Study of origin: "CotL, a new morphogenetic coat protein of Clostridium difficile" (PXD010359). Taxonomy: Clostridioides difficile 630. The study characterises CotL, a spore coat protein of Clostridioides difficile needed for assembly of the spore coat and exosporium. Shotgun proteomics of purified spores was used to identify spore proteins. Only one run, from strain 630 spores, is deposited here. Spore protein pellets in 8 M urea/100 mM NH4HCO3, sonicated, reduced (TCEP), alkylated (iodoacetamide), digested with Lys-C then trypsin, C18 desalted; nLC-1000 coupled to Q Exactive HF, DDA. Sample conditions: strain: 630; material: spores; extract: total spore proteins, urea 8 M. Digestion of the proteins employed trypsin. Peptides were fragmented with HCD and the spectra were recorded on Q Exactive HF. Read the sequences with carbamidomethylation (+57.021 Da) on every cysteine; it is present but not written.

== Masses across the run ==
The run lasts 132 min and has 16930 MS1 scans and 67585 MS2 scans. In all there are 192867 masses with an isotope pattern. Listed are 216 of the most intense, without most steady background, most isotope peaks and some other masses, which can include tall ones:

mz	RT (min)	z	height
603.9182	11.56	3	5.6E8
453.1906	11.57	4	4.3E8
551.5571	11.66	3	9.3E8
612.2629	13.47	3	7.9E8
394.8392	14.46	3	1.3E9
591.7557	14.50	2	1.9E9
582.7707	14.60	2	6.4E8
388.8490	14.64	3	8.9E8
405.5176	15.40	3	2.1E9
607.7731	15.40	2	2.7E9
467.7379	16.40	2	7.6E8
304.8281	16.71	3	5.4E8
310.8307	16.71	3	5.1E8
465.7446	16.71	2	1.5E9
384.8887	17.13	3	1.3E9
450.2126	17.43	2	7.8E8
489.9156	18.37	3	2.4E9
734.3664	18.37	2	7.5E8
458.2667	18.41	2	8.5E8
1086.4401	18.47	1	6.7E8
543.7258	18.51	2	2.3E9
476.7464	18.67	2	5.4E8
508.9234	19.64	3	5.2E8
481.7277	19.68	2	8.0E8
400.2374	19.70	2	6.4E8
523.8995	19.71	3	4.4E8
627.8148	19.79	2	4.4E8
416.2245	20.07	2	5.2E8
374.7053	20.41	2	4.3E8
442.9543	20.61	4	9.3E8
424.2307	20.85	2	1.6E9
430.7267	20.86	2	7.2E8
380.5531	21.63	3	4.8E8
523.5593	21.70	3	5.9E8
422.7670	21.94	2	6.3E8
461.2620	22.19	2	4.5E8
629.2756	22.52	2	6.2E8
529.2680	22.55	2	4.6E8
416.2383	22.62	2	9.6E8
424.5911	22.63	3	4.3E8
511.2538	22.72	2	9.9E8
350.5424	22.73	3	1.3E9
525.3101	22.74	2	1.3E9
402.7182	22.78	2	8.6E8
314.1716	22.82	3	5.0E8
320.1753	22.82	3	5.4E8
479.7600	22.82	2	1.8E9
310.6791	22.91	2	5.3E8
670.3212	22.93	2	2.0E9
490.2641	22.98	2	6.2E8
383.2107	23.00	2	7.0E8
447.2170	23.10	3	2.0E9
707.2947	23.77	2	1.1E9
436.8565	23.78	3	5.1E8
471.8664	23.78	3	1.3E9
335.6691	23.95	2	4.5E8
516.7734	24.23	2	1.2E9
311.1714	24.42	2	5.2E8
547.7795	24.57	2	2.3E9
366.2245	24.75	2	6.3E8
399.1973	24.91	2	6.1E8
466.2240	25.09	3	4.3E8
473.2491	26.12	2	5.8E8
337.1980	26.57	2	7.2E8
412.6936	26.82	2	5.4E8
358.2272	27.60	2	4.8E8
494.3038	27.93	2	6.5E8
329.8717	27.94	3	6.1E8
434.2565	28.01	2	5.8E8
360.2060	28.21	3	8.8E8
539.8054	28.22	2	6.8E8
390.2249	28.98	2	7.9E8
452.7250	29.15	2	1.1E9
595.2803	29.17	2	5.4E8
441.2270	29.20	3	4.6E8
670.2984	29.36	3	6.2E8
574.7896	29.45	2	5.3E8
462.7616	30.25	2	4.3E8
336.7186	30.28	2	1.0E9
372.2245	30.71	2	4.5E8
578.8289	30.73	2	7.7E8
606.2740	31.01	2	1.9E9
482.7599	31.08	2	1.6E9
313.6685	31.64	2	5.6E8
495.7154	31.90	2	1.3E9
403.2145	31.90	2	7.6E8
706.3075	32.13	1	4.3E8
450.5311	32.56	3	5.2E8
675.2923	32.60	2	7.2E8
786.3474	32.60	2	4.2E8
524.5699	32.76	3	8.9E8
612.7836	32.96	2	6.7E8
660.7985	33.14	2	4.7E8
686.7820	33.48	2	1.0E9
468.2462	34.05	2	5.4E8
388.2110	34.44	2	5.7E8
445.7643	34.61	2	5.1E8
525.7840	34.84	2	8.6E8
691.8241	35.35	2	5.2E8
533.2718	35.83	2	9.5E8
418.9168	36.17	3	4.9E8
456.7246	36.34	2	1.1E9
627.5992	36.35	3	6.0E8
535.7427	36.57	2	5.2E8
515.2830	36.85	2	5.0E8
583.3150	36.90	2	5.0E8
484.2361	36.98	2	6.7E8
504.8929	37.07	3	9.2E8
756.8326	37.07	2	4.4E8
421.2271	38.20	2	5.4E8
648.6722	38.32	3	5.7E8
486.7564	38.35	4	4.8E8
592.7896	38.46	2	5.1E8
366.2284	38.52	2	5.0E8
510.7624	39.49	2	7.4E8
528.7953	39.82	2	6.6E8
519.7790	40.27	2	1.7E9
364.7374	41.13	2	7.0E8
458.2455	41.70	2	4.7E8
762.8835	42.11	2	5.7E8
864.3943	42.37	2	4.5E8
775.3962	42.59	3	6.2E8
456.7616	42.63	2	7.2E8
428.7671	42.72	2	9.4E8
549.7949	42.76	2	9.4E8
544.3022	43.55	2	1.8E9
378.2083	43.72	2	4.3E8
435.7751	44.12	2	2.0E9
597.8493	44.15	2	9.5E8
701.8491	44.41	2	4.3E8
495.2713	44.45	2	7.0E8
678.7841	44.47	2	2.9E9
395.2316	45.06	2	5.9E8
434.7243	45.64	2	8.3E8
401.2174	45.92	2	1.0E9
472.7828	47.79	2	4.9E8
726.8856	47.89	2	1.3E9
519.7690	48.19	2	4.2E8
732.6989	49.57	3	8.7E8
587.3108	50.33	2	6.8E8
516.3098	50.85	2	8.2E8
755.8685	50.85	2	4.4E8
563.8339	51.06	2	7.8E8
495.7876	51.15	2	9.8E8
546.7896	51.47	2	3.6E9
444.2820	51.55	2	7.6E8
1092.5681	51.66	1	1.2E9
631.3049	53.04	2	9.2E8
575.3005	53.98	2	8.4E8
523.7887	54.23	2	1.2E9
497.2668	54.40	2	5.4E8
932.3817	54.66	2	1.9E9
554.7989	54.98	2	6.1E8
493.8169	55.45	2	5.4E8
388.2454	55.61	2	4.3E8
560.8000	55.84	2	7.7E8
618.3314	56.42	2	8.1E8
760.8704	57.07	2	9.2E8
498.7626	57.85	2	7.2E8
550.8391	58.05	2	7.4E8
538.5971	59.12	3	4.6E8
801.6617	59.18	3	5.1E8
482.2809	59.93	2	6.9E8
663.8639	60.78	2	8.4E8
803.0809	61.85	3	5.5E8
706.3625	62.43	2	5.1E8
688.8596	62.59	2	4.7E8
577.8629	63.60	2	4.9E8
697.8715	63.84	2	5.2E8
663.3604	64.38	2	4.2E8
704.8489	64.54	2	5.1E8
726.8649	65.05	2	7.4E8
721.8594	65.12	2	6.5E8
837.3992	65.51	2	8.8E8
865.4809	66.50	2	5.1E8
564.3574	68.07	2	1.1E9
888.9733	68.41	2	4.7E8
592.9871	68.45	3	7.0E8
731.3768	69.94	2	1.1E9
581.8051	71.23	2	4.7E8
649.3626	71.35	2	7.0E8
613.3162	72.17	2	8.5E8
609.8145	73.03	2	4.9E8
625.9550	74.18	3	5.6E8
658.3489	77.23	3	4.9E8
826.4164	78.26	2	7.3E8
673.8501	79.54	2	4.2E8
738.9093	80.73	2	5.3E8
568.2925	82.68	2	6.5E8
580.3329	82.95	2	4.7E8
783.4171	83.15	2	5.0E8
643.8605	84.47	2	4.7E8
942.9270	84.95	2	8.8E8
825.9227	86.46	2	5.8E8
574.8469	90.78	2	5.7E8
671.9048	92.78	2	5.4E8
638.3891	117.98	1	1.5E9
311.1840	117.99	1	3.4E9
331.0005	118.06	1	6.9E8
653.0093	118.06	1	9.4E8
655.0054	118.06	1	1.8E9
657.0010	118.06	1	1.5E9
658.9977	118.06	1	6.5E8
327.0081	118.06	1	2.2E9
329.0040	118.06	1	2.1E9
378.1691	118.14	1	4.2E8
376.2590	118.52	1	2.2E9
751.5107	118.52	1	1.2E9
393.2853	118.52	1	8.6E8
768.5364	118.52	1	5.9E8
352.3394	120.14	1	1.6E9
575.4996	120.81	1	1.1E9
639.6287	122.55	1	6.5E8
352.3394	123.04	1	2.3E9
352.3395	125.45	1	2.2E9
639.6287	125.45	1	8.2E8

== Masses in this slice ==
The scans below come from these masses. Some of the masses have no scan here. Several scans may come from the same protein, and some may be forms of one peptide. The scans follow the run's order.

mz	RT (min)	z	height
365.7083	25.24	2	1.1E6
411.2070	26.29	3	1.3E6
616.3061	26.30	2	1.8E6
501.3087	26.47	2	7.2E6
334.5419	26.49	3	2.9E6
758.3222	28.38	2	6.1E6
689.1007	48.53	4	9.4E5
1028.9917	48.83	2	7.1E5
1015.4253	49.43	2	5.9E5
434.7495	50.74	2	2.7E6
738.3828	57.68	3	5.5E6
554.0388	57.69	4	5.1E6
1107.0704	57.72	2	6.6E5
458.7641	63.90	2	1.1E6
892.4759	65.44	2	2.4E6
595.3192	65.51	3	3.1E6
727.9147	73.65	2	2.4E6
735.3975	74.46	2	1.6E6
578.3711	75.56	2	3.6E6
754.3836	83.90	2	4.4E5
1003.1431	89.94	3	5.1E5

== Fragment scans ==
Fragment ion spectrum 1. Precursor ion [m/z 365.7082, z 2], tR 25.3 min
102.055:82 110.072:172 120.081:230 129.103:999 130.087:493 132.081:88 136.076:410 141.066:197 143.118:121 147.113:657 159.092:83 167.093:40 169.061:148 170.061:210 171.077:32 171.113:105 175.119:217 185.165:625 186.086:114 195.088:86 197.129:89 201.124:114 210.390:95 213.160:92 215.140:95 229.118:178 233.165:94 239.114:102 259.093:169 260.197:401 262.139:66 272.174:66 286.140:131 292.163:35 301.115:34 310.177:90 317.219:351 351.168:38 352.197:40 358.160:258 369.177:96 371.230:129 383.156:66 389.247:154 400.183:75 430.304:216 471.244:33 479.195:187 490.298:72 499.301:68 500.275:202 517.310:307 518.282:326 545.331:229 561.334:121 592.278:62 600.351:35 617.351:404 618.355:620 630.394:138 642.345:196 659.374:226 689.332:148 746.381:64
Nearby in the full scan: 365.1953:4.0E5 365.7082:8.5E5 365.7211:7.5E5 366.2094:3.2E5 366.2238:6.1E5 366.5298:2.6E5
Candidate: ANDLGIK, secure, 99%
From: DNA ligase (ligA, Q180F3)
Fragment ions: y1-H2O 129.103, y1 147.113, y1-NH3 130.087, y2 260.197, y3 317.219, y5 545.331, y6 659.374, y4 430.304, y6-NH3 642.345, b2-NH3 169.061, int DLG 286.140, b2 186.086, int NDLG 400.183, b3 301.115

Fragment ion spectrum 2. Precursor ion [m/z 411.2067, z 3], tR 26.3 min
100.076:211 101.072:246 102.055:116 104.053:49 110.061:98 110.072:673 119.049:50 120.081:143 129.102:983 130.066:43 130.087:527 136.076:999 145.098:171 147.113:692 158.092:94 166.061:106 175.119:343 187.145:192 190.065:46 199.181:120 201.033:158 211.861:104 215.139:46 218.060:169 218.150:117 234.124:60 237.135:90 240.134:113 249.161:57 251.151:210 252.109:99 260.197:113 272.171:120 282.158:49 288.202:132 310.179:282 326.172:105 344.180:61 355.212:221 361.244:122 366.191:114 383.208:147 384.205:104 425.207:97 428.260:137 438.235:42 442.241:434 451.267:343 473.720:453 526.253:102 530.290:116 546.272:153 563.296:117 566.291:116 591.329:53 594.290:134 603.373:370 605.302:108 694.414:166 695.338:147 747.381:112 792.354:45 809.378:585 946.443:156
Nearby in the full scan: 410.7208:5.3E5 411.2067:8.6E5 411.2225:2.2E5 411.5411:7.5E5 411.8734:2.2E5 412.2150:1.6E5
Candidate: ATLHNEDYIR, secure, 99%
From: DNA ligase (ligA, Q180F3)
Fragment ions: Imm-Y 136.076, Imm-H 110.072, y6 809.378, y7^2+ 473.720, y1 175.119, y3 451.267, a2 145.098, y7 946.443, y5 695.338, y2 288.202, y4 566.291, Imm-E 102.055, y1-NH3 158.092, y6-NH3 792.354

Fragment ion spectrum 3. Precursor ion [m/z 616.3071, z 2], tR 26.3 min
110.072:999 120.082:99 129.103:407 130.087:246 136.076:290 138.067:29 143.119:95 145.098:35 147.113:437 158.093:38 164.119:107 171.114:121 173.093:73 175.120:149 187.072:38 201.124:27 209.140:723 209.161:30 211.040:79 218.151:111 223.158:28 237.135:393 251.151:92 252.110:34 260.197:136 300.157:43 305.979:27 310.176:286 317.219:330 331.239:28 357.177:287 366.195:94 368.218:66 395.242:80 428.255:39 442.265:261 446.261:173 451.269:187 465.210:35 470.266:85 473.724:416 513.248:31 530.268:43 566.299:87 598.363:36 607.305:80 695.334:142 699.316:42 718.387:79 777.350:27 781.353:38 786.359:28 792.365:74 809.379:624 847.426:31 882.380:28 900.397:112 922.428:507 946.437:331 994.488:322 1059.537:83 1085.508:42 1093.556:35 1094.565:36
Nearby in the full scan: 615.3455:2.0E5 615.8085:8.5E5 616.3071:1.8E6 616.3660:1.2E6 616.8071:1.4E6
The same neutral mass as scan 2, at another charge and at about the same time. Shared peaks include scan 2's y1, y3, y4, y5, y6, y7 and y7^2+.
Candidate: ATLHNEDYIR, secure, 99%
From: DNA ligase (ligA, Q180F3)
Fragment ions: Imm-H 110.072, y6 809.379, y7^2+ 473.724, y7 946.437, Imm-Y 136.076, y3 451.269, y1 175.120, y5 695.334, y4 566.299, y8 1059.537, p-H2O^2+ 607.305, y6-NH3 792.365, b2 173.093, y8^2+ 530.268, y1-NH3 158.093, b7 781.353, a2 145.098, y7-NH3^2+ 465.210

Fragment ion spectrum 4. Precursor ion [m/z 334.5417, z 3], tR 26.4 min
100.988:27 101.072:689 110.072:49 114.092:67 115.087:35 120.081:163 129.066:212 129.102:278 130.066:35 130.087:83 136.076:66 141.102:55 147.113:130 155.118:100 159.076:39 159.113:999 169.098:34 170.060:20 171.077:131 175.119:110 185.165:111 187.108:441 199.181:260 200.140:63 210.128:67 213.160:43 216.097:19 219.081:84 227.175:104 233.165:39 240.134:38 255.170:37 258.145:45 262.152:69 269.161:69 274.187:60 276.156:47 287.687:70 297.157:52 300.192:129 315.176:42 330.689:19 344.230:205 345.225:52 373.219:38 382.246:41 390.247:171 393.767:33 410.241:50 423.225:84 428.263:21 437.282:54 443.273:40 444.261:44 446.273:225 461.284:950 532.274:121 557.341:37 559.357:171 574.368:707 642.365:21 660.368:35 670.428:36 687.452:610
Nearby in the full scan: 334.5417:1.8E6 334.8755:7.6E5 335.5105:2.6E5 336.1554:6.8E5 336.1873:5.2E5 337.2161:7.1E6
Candidate: GASVLLASRK, secure, 99%
From: Transcriptional repressor ccpn (CD630_24120, Q181Z7)
Fragment ions: int SV-CO 159.113, y4 461.284, y5 574.368, a2 101.072, y6 687.452, int SV 187.108, y1-H2O 129.102, int LL-CO 199.181, b2 129.066, y6^2+ 344.230, y3 390.247, y1 147.113, int SVL 300.192, int VL-CO 185.165, int LL 227.175, y1-NH3 130.087, y5^2+ 287.687, y8^2+ 437.282, b4-H2O 297.157, b5-H2O 410.241, int ASV 258.145, y4-NH3 444.261, int VL 213.160, int ASR 315.176, y4-H2O 443.273, int AS 159.076, y3-NH3 373.219, int ASV-H2O 240.134, y5-NH3 557.341, y6-NH3 670.428, int SV-H2O 169.098, y7^2+ 393.767, int LASR 428.263, b3 216.097

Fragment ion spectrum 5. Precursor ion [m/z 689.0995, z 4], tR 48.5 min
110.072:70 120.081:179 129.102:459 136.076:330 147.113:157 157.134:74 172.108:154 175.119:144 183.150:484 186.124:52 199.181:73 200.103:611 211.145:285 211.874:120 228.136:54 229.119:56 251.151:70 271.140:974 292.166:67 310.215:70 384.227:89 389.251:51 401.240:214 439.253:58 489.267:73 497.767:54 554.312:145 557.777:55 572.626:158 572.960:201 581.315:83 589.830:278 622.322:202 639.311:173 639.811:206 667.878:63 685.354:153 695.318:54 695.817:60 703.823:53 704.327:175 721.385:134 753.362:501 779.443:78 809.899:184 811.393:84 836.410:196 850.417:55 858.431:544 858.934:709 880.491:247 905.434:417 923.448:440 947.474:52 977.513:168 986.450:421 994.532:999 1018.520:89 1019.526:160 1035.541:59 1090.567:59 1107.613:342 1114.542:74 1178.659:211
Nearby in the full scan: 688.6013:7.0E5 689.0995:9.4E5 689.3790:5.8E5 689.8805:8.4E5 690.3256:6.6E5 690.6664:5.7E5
Candidate: IIEHEVDSIPIVEYKGEDKNHMR with an M+2 precursor, secure, 99%
From: Transcriptional repressor ccpn (CD630_24120, Q181Z7)
Fragment ions: y14^2+ M+1 858.934, y14^2+ 858.431, y12^2+ 753.362, b8 923.448, y8 986.450, b8-H2O 905.434, Imm-Y 136.076, y10^2+ M+1 639.811, b5 622.322, y14^3+ M+1 572.960, b7 836.410, y13^2+ 809.899, y11^2+ M+1 704.327, y10^2+ 639.311, b9-H2O M+1 1019.526, y14^3+ 572.626, y5 685.354, y1 175.119, b6 721.385, b9-H2O 1018.520, y9 1114.542, a2 199.181, int PIV 310.215, Imm-H 110.072, y11-NH3^2+ M+1 695.817, int PIVE 439.253, y9^2+ 557.777, y11-NH3^2+ 695.318, y11^2+ 703.823

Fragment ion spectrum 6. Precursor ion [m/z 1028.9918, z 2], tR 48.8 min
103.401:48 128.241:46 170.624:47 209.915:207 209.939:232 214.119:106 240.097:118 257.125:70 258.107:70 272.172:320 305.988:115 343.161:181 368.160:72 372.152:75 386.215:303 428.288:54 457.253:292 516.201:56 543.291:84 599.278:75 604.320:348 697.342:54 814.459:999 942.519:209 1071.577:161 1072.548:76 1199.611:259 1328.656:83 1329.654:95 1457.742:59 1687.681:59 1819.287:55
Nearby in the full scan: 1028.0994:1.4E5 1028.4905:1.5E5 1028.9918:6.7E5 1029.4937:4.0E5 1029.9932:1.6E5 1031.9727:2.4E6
Candidate: VNEQQEEQEQPLFANPR with an M+1 precursor, secure, 99%
From: DNA ligase (ligA, Q180F3)
Fragment ions: y7 814.459, y5 604.320, y2 272.172, y3 386.215, y4 457.253, y10 1199.611, y8 942.519, b3 343.161, int EQ-H2O 240.097, b2 214.119, y11 M+1 1329.654, int PLFAN 543.291, y11 1328.656, b5 599.278, int NEQ 372.152, int EQ 258.107, int QQ 257.125

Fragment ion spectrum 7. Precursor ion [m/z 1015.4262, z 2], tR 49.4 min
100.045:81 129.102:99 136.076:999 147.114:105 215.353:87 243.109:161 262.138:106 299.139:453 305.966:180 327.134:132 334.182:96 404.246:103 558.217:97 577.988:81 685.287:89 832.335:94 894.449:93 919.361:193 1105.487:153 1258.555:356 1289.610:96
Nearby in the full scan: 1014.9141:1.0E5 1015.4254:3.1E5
Candidate: YYNQDSPEISDYEYDK with an M+1 precursor, probable, 90%
From: DNA ligase (ligA, Q180F3)
Fragment ions: Imm-Y 136.076, a2 299.139, y10 1258.555, y7 919.361, int NQ 243.109, b2 327.134, y2 262.138, y1 147.114, y1-H2O 129.102, y6 832.335

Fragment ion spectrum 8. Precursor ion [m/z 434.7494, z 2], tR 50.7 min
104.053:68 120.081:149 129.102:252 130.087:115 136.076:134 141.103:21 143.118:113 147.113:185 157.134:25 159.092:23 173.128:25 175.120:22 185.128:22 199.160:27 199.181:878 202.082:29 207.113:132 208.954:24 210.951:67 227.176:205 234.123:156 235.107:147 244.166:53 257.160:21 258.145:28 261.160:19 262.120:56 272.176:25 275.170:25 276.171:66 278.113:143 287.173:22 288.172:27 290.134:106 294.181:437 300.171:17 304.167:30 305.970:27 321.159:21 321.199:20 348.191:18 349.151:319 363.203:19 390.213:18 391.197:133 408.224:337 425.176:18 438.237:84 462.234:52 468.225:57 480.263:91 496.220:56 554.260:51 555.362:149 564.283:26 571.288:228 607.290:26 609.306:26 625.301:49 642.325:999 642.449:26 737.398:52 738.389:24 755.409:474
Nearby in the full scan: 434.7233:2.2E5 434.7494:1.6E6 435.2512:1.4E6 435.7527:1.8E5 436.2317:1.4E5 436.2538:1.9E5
Candidate: ILAYNFK, secure, 99%
From: DNA ligase (ligA, Q180F3)
Fragment ions: y5 642.325, a2 199.181, y6 755.409, y2 294.181, y3 408.224, int AYN 349.151, y1-H2O 129.102, y4 571.288, b2 227.176, y1 147.113, int NF-CO 234.123, Imm-F 120.081, int AY 235.107, int YN 278.113, Imm-Y 136.076, y3-NH3 391.197, int AY-CO 207.113, y1-NH3 130.087, y2-H2O 276.171, int NF 262.120, int AYNF 496.220, int LAYN 462.234, y4-NH3 554.260, y5-NH3 625.301, int LA-CO 157.134, y6-NH3 738.389, int LA 185.128, int LAY 348.191, y3-H2O 390.213

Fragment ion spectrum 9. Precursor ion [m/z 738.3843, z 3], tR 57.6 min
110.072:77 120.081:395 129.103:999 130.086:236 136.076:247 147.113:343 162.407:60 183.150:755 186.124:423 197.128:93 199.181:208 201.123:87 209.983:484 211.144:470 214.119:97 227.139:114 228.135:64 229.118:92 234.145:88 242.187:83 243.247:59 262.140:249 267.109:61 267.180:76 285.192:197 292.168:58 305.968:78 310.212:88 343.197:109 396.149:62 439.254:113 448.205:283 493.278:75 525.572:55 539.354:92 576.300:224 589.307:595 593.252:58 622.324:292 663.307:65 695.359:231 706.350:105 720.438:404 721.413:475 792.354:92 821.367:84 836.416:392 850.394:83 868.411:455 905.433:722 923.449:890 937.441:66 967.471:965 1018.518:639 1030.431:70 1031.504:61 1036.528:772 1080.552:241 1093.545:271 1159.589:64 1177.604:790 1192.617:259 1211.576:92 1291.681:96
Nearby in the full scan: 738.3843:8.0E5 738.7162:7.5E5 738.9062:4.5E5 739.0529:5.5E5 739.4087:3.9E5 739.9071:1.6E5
Candidate: IIEHEVDSIPIVEYKGEDK, secure, 99%
From: Transcriptional repressor ccpn (CD630_24120, Q181Z7)
Fragment ions: y1-H2O 129.103, y8 967.471, b8 923.449, y10 1177.604, b9 1036.528, int IP-CO 183.150, b8-H2O 905.433, b9-H2O 1018.518, y10^2+ 589.307, int IP 211.144, y7 868.411, int KG 186.124, b7 836.416, y1 147.113, b5 622.324, y4 448.205, y2 262.140, Imm-Y 136.076, y9 1080.552, y1-NH3 130.086, y5 576.300, a2 199.181, int PIVE 439.254, int EV 229.118, int PIV 310.212, int SI 201.123, y7-H2O 850.394, Imm-H 110.072, b4 493.278, y10-H2O 1159.589, int EHE 396.149, int EH 267.109, int YK 292.168

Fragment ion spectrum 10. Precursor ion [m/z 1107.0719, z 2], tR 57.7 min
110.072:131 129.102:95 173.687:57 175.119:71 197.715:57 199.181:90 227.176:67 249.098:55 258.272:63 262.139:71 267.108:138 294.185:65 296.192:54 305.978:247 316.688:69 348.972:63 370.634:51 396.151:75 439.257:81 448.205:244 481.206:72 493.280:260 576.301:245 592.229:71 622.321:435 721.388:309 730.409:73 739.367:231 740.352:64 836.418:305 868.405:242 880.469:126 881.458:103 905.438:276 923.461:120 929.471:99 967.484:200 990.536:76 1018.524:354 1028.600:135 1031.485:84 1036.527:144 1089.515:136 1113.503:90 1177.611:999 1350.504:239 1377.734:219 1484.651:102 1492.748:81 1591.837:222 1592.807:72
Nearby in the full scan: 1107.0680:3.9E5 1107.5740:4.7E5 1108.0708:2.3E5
Same neutral mass as scan 9, in a different charge state and at about the same time. Recurring here: that scan's b8, b9, y2, y4, y5, y7, y8 and y10.
Candidate: IIEHEVDSIPIVEYKGEDK, secure, 99%
From: Transcriptional repressor ccpn (CD630_24120, Q181Z7)
Fragment ions: y10 1177.611, b5 622.321, b9-H2O 1018.524, b6 721.388, b7 836.418, b8-H2O 905.438, b4 493.280, y5 576.301, y4 448.205, y7 868.405, y6 739.367, y14 1591.837, y12 1377.734, y8 967.484, b9 1036.527, int EH 267.108, Imm-H 110.072, b8 923.461, y16^2+ 929.471, y1-H2O 129.102, a2 199.181, y13 1492.748, int PIVE 439.257, int EHE 396.151, int HEVD 481.206, y2 262.139, b2 227.176, int EH-H2O 249.098

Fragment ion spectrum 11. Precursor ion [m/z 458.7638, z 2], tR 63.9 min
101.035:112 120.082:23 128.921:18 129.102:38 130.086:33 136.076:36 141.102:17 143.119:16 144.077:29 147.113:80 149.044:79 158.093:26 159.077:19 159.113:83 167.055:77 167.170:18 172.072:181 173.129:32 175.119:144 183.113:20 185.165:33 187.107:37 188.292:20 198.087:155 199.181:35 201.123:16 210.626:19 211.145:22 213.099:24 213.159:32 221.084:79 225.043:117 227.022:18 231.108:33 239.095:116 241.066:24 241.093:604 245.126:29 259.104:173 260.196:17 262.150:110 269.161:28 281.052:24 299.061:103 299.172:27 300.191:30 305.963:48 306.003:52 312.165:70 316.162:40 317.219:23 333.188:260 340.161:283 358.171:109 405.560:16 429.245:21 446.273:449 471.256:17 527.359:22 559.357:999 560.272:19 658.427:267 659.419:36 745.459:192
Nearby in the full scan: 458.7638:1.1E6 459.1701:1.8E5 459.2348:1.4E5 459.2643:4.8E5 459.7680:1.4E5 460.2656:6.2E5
Candidate: [+43.0058]-GASVLLASR, probable, 90%
From: Transcriptional repressor ccpn (CD630_24120, Q181Z7)
Fragment ions: y5 559.357, b3-H2O 241.093, y4 446.273, b4-H2O 340.161, y6 658.427, y3 333.188, y7 745.459, b2 172.072, b3 259.104, y1 175.119, b1 101.035, y2 262.150, b4 358.171, int SV-CO 159.113, y3-NH3 316.162, int SV 187.107, int VL-CO 185.165, a3 231.108, int VL 213.159, int SVL 300.191, a2 144.077, y2-NH3 245.126, y1-NH3 158.093, y4-NH3 429.245, int AS 159.077, b5 471.256

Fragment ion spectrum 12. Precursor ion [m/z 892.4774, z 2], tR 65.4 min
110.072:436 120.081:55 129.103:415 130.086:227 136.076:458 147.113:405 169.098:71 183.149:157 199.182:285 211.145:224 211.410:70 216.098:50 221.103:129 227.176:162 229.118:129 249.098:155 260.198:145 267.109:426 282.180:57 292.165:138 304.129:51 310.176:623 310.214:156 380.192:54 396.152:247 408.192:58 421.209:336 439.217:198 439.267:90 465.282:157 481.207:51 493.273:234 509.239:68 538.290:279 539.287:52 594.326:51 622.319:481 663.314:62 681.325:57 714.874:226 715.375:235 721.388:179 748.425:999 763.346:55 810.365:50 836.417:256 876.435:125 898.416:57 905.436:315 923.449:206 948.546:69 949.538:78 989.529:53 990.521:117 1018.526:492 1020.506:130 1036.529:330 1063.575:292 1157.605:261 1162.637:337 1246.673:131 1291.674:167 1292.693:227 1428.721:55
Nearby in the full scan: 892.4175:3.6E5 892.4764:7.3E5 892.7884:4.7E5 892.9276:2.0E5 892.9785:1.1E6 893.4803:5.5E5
Compared with scan 10, this peptide measures about 429.19 Da lighter. Shared peaks include scan 10's b2, b4, b5, b6, b7, b8 and b9. Moved by the same mass: that scan's y5 to 147.113 (y1 here), y6 to 310.176 (y2 here), y7 to 439.217 (y3 here), y8 to 538.290 (y4 here), y10 to 748.425 (y6 here).
Candidate: IIEHEVDSIPIVEYK, secure, 99%
From: Transcriptional repressor ccpn (CD630_24120, Q181Z7)
Fragment ions: y6 748.425, y2 310.176, b9-H2O 1018.526, b5 622.319, Imm-Y 136.076, Imm-H 110.072, int EH 267.109, y1-H2O 129.103, y1 147.113, y10 1162.637, y3-H2O 421.209, b9 1036.529, b8-H2O 905.436, y9 1063.575, a2 199.182, y4 538.290, b7 836.417, int EHE 396.152, y12^2+ M+1 715.375, b4 493.273, y1-NH3 130.086, y12^2+ 714.874, int IP 211.145, b8 923.449, y3 439.217, b6 721.388, y11 1291.674, b2 227.176, int IP-CO 183.149, a4 465.282, int PIV 310.214, int EH-H2O 249.098, y2-H2O 292.165, b11 1246.673, int EV 229.118, y8 948.546, int IEHE 509.239, int IEH 380.192, a5 594.326, int HEVD 481.207

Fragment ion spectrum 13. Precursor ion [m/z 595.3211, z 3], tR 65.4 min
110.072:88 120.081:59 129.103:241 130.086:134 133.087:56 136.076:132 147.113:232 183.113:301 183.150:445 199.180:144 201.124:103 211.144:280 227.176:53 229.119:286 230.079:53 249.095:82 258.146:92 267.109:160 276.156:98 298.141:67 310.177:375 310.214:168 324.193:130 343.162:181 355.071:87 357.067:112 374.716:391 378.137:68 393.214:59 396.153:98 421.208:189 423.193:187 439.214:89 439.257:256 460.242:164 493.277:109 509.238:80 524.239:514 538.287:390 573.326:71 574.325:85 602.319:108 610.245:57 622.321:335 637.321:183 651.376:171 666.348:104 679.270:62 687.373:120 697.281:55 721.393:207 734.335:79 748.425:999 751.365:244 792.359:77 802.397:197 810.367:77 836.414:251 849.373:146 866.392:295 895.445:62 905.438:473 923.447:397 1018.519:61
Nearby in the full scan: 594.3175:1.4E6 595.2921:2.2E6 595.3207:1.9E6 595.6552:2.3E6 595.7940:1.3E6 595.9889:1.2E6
Same neutral mass as scan 12, at another charge and at about the same time. Recurring here: scan 12's b6, b7, b8, y1, y2, y3, y4 and y6.
Candidate: IIEHEVDSIPIVEYK, secure, 99%
From: Transcriptional repressor ccpn (CD630_24120, Q181Z7)
Fragment ions: y6 748.425, b8-H2O 905.438, int IP-CO 183.150, b8 923.447, y6^2+ 374.716, y4 538.287, y2 310.177, b5 622.321, int SI-H2O 183.113, int EV 229.119, int IP 211.144, int PIVE 439.257, b7 836.414, y1-H2O 129.103, y1 147.113, b6 721.393, y3-H2O 421.208, y5 651.376, int PIV 310.214, int EH 267.109, a2 199.180, y1-NH3 130.086, Imm-Y 136.076, b4 493.277, int PIVEY 602.319, int SI 201.124, int EHE 396.153, y3 439.214, Imm-H 110.072, int IEHE 509.238, b9-H2O 1018.519, b2 227.176

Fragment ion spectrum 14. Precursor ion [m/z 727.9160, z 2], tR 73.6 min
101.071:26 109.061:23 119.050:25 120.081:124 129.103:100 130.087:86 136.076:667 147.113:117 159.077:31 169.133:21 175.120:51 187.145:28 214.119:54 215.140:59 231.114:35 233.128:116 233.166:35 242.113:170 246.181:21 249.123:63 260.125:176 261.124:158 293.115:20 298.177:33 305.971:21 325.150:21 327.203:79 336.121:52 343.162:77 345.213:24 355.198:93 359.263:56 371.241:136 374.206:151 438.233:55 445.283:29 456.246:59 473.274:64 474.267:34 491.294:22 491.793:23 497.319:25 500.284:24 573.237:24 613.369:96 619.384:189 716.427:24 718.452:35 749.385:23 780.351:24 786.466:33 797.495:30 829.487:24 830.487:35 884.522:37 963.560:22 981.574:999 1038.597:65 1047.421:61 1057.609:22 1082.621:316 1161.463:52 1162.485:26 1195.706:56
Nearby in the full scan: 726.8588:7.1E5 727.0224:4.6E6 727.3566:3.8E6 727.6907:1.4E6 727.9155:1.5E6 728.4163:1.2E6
Candidate: TGTITPSAILEPVR, secure, 99%
From: DNA ligase (ligA, Q180F3)
Fragment ions: y9 981.574, y10 1082.621, b3 260.125, b3-H2O 242.113, y3 371.241, y5 613.369, b4-H2O 355.198, b5-H2O 456.246, int TI 215.140, y11 1195.706, y1 175.120, y8 884.522, b2 159.077, y7 797.495, int TI-CO 187.145, y4 500.284, y9^2+ M+1 491.793, y9-H2O 963.560, y9^2+ 491.294

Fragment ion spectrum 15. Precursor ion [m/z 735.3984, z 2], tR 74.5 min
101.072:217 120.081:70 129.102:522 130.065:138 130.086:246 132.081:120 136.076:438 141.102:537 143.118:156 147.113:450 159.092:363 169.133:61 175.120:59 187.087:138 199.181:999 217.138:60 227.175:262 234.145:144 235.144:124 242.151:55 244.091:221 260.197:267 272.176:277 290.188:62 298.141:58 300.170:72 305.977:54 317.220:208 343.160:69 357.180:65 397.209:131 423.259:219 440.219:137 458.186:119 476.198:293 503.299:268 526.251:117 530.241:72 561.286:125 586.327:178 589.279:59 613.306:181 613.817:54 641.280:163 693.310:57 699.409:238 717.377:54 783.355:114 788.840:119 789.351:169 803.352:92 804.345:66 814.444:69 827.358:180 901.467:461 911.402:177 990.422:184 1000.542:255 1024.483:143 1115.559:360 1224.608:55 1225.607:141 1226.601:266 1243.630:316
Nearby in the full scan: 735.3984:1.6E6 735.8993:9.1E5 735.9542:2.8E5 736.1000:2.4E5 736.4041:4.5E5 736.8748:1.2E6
Candidate: IIQDVSDLYYIK, secure, 99%
From: DNA ligase (ligA, Q180F3)
Fragment ions: a2 199.181, y1-H2O 129.102, y7 901.467, y1 147.113, Imm-Y 136.076, y9 1115.559, y10 1243.630, y2 260.197, y10-NH3 1226.601, b2 227.175, y8 1000.542, y1-NH3 130.086, y5 699.409, y3 423.259, Imm-Q 101.072, y10-H2O^2+ 613.306, y4 586.327, y10-H2O 1225.607, int LYY 440.219, y6 814.444, int QDV 343.160, int IQD 357.180, int IQ 242.151

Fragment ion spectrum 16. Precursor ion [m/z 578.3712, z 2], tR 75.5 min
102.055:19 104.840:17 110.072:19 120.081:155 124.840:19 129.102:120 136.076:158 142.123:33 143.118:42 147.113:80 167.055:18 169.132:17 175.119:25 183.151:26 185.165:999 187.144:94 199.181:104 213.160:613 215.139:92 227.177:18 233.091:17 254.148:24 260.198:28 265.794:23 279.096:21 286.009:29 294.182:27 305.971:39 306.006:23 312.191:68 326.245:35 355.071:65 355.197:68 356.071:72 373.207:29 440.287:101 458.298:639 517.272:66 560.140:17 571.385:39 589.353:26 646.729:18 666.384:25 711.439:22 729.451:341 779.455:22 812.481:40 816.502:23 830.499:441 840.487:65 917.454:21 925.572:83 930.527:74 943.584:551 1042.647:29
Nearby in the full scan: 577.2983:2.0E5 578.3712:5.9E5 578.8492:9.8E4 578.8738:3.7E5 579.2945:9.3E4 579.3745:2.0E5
Candidate: IVLTGTLPTLK, secure, 99%
From: DNA ligase (ligA, Q180F3)
Fragment ions: a2 185.165, y4 458.298, b2 213.160, y9 943.584, y8 830.499, y7 729.451, y1-H2O 129.102, y4-H2O 440.287, int LT-CO 187.144, int LT 215.139, y9-H2O 925.572, y1 147.113, int TLP 312.191, y8-H2O 812.481, y5 571.385, b3 326.245, int LTGT 373.207, y10 1042.647, y2 260.198, int TLP-H2O 294.182, y7-H2O 711.439

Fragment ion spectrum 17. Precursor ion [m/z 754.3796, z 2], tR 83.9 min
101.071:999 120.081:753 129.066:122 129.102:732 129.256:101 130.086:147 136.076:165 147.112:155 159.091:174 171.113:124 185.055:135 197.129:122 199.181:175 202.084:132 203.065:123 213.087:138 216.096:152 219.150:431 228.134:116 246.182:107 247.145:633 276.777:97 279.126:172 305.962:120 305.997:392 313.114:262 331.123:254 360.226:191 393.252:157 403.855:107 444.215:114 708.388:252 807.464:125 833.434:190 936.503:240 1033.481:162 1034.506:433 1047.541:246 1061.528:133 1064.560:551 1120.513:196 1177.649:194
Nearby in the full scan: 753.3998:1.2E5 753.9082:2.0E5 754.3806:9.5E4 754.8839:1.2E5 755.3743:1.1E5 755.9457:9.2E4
Candidate: DSQIQEVSDLFVK, probable, 90%
From: Phage-related cell wall hydrolase (CD630_21870, Q185X5)
Fragment ions: Imm-Q 101.071, Imm-F 120.081, y1-H2O 129.102, y9 1064.560, b3-H2O 313.114, b3 331.123, y6 708.388, y9-NH3 1047.541, y8 936.503, y10 1177.649, int LFV 360.226, y3 393.252, y1 147.112, y1-NH3 130.086, b2-H2O 185.055, y7 807.464, b2 203.065, b4 444.215, y2 246.182

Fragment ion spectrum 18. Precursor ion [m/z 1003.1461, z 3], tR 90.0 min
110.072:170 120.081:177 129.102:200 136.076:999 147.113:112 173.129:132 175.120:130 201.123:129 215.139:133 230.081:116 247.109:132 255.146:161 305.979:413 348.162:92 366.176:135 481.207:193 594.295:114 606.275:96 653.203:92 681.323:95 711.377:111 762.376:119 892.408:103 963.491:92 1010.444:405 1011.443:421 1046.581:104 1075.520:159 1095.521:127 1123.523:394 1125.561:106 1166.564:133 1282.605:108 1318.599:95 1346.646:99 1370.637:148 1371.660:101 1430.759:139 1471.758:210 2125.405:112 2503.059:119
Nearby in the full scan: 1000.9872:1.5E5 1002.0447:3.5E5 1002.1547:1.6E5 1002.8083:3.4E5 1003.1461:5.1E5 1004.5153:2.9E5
Candidate: not identified

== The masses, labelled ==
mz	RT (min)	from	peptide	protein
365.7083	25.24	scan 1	ANDLGIK	ligA
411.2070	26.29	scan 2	ATLHNEDYIR	ligA
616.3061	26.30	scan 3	ATLHNEDYIR	ligA
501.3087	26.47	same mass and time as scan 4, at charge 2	GASVLLASRK	Transcriptional repressor ccpn (Q181Z7)
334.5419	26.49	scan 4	GASVLLASRK	Transcriptional repressor ccpn (Q181Z7)
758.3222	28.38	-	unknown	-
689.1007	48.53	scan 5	IIEHEVDSIPIVEYKGEDKNHMR with an M+2 precursor	Transcriptional repressor ccpn (Q181Z7)
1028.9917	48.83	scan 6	VNEQQEEQEQPLFANPR with an M+1 precursor	ligA
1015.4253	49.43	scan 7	YYNQDSPEISDYEYDK with an M+1 precursor	ligA
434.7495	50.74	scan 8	ILAYNFK	ligA
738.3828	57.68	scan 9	IIEHEVDSIPIVEYKGEDK	Transcriptional repressor ccpn (Q181Z7)
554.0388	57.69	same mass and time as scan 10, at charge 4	IIEHEVDSIPIVEYKGEDK	Transcriptional repressor ccpn (Q181Z7)
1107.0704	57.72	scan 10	IIEHEVDSIPIVEYKGEDK	Transcriptional repressor ccpn (Q181Z7)
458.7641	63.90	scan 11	[+43.0058]-GASVLLASR	Transcriptional repressor ccpn (Q181Z7)
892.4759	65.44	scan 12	IIEHEVDSIPIVEYK	Transcriptional repressor ccpn (Q181Z7)
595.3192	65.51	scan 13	IIEHEVDSIPIVEYK	Transcriptional repressor ccpn (Q181Z7)
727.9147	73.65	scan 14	TGTITPSAILEPVR	ligA
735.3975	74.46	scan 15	IIQDVSDLYYIK	ligA
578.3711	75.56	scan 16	IVLTGTLPTLK	ligA
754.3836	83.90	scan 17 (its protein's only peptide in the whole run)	DSQIQEVSDLFVK	Phage-related cell wall hydrolase (Q185X5) (rests on one peptide)
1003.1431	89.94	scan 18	unknown	-

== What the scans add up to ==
- Scans 1, 2, 3, 6, 7, 8, 14, 15 and 16: 8 peptides of DNA ligase (ligA, Q180F3). These scans cover residues 21-36, 178-194, 327-340, 349-358, 459-470, 519-525, 594-604 and 643-649 of its 674 residues.
- Scans 4, 5, 9, 10, 11, 12 and 13: 5 peptides of Transcriptional repressor ccpn (CD630_24120, Q181Z7). These scans cover residues 160-192 of its 212 residues.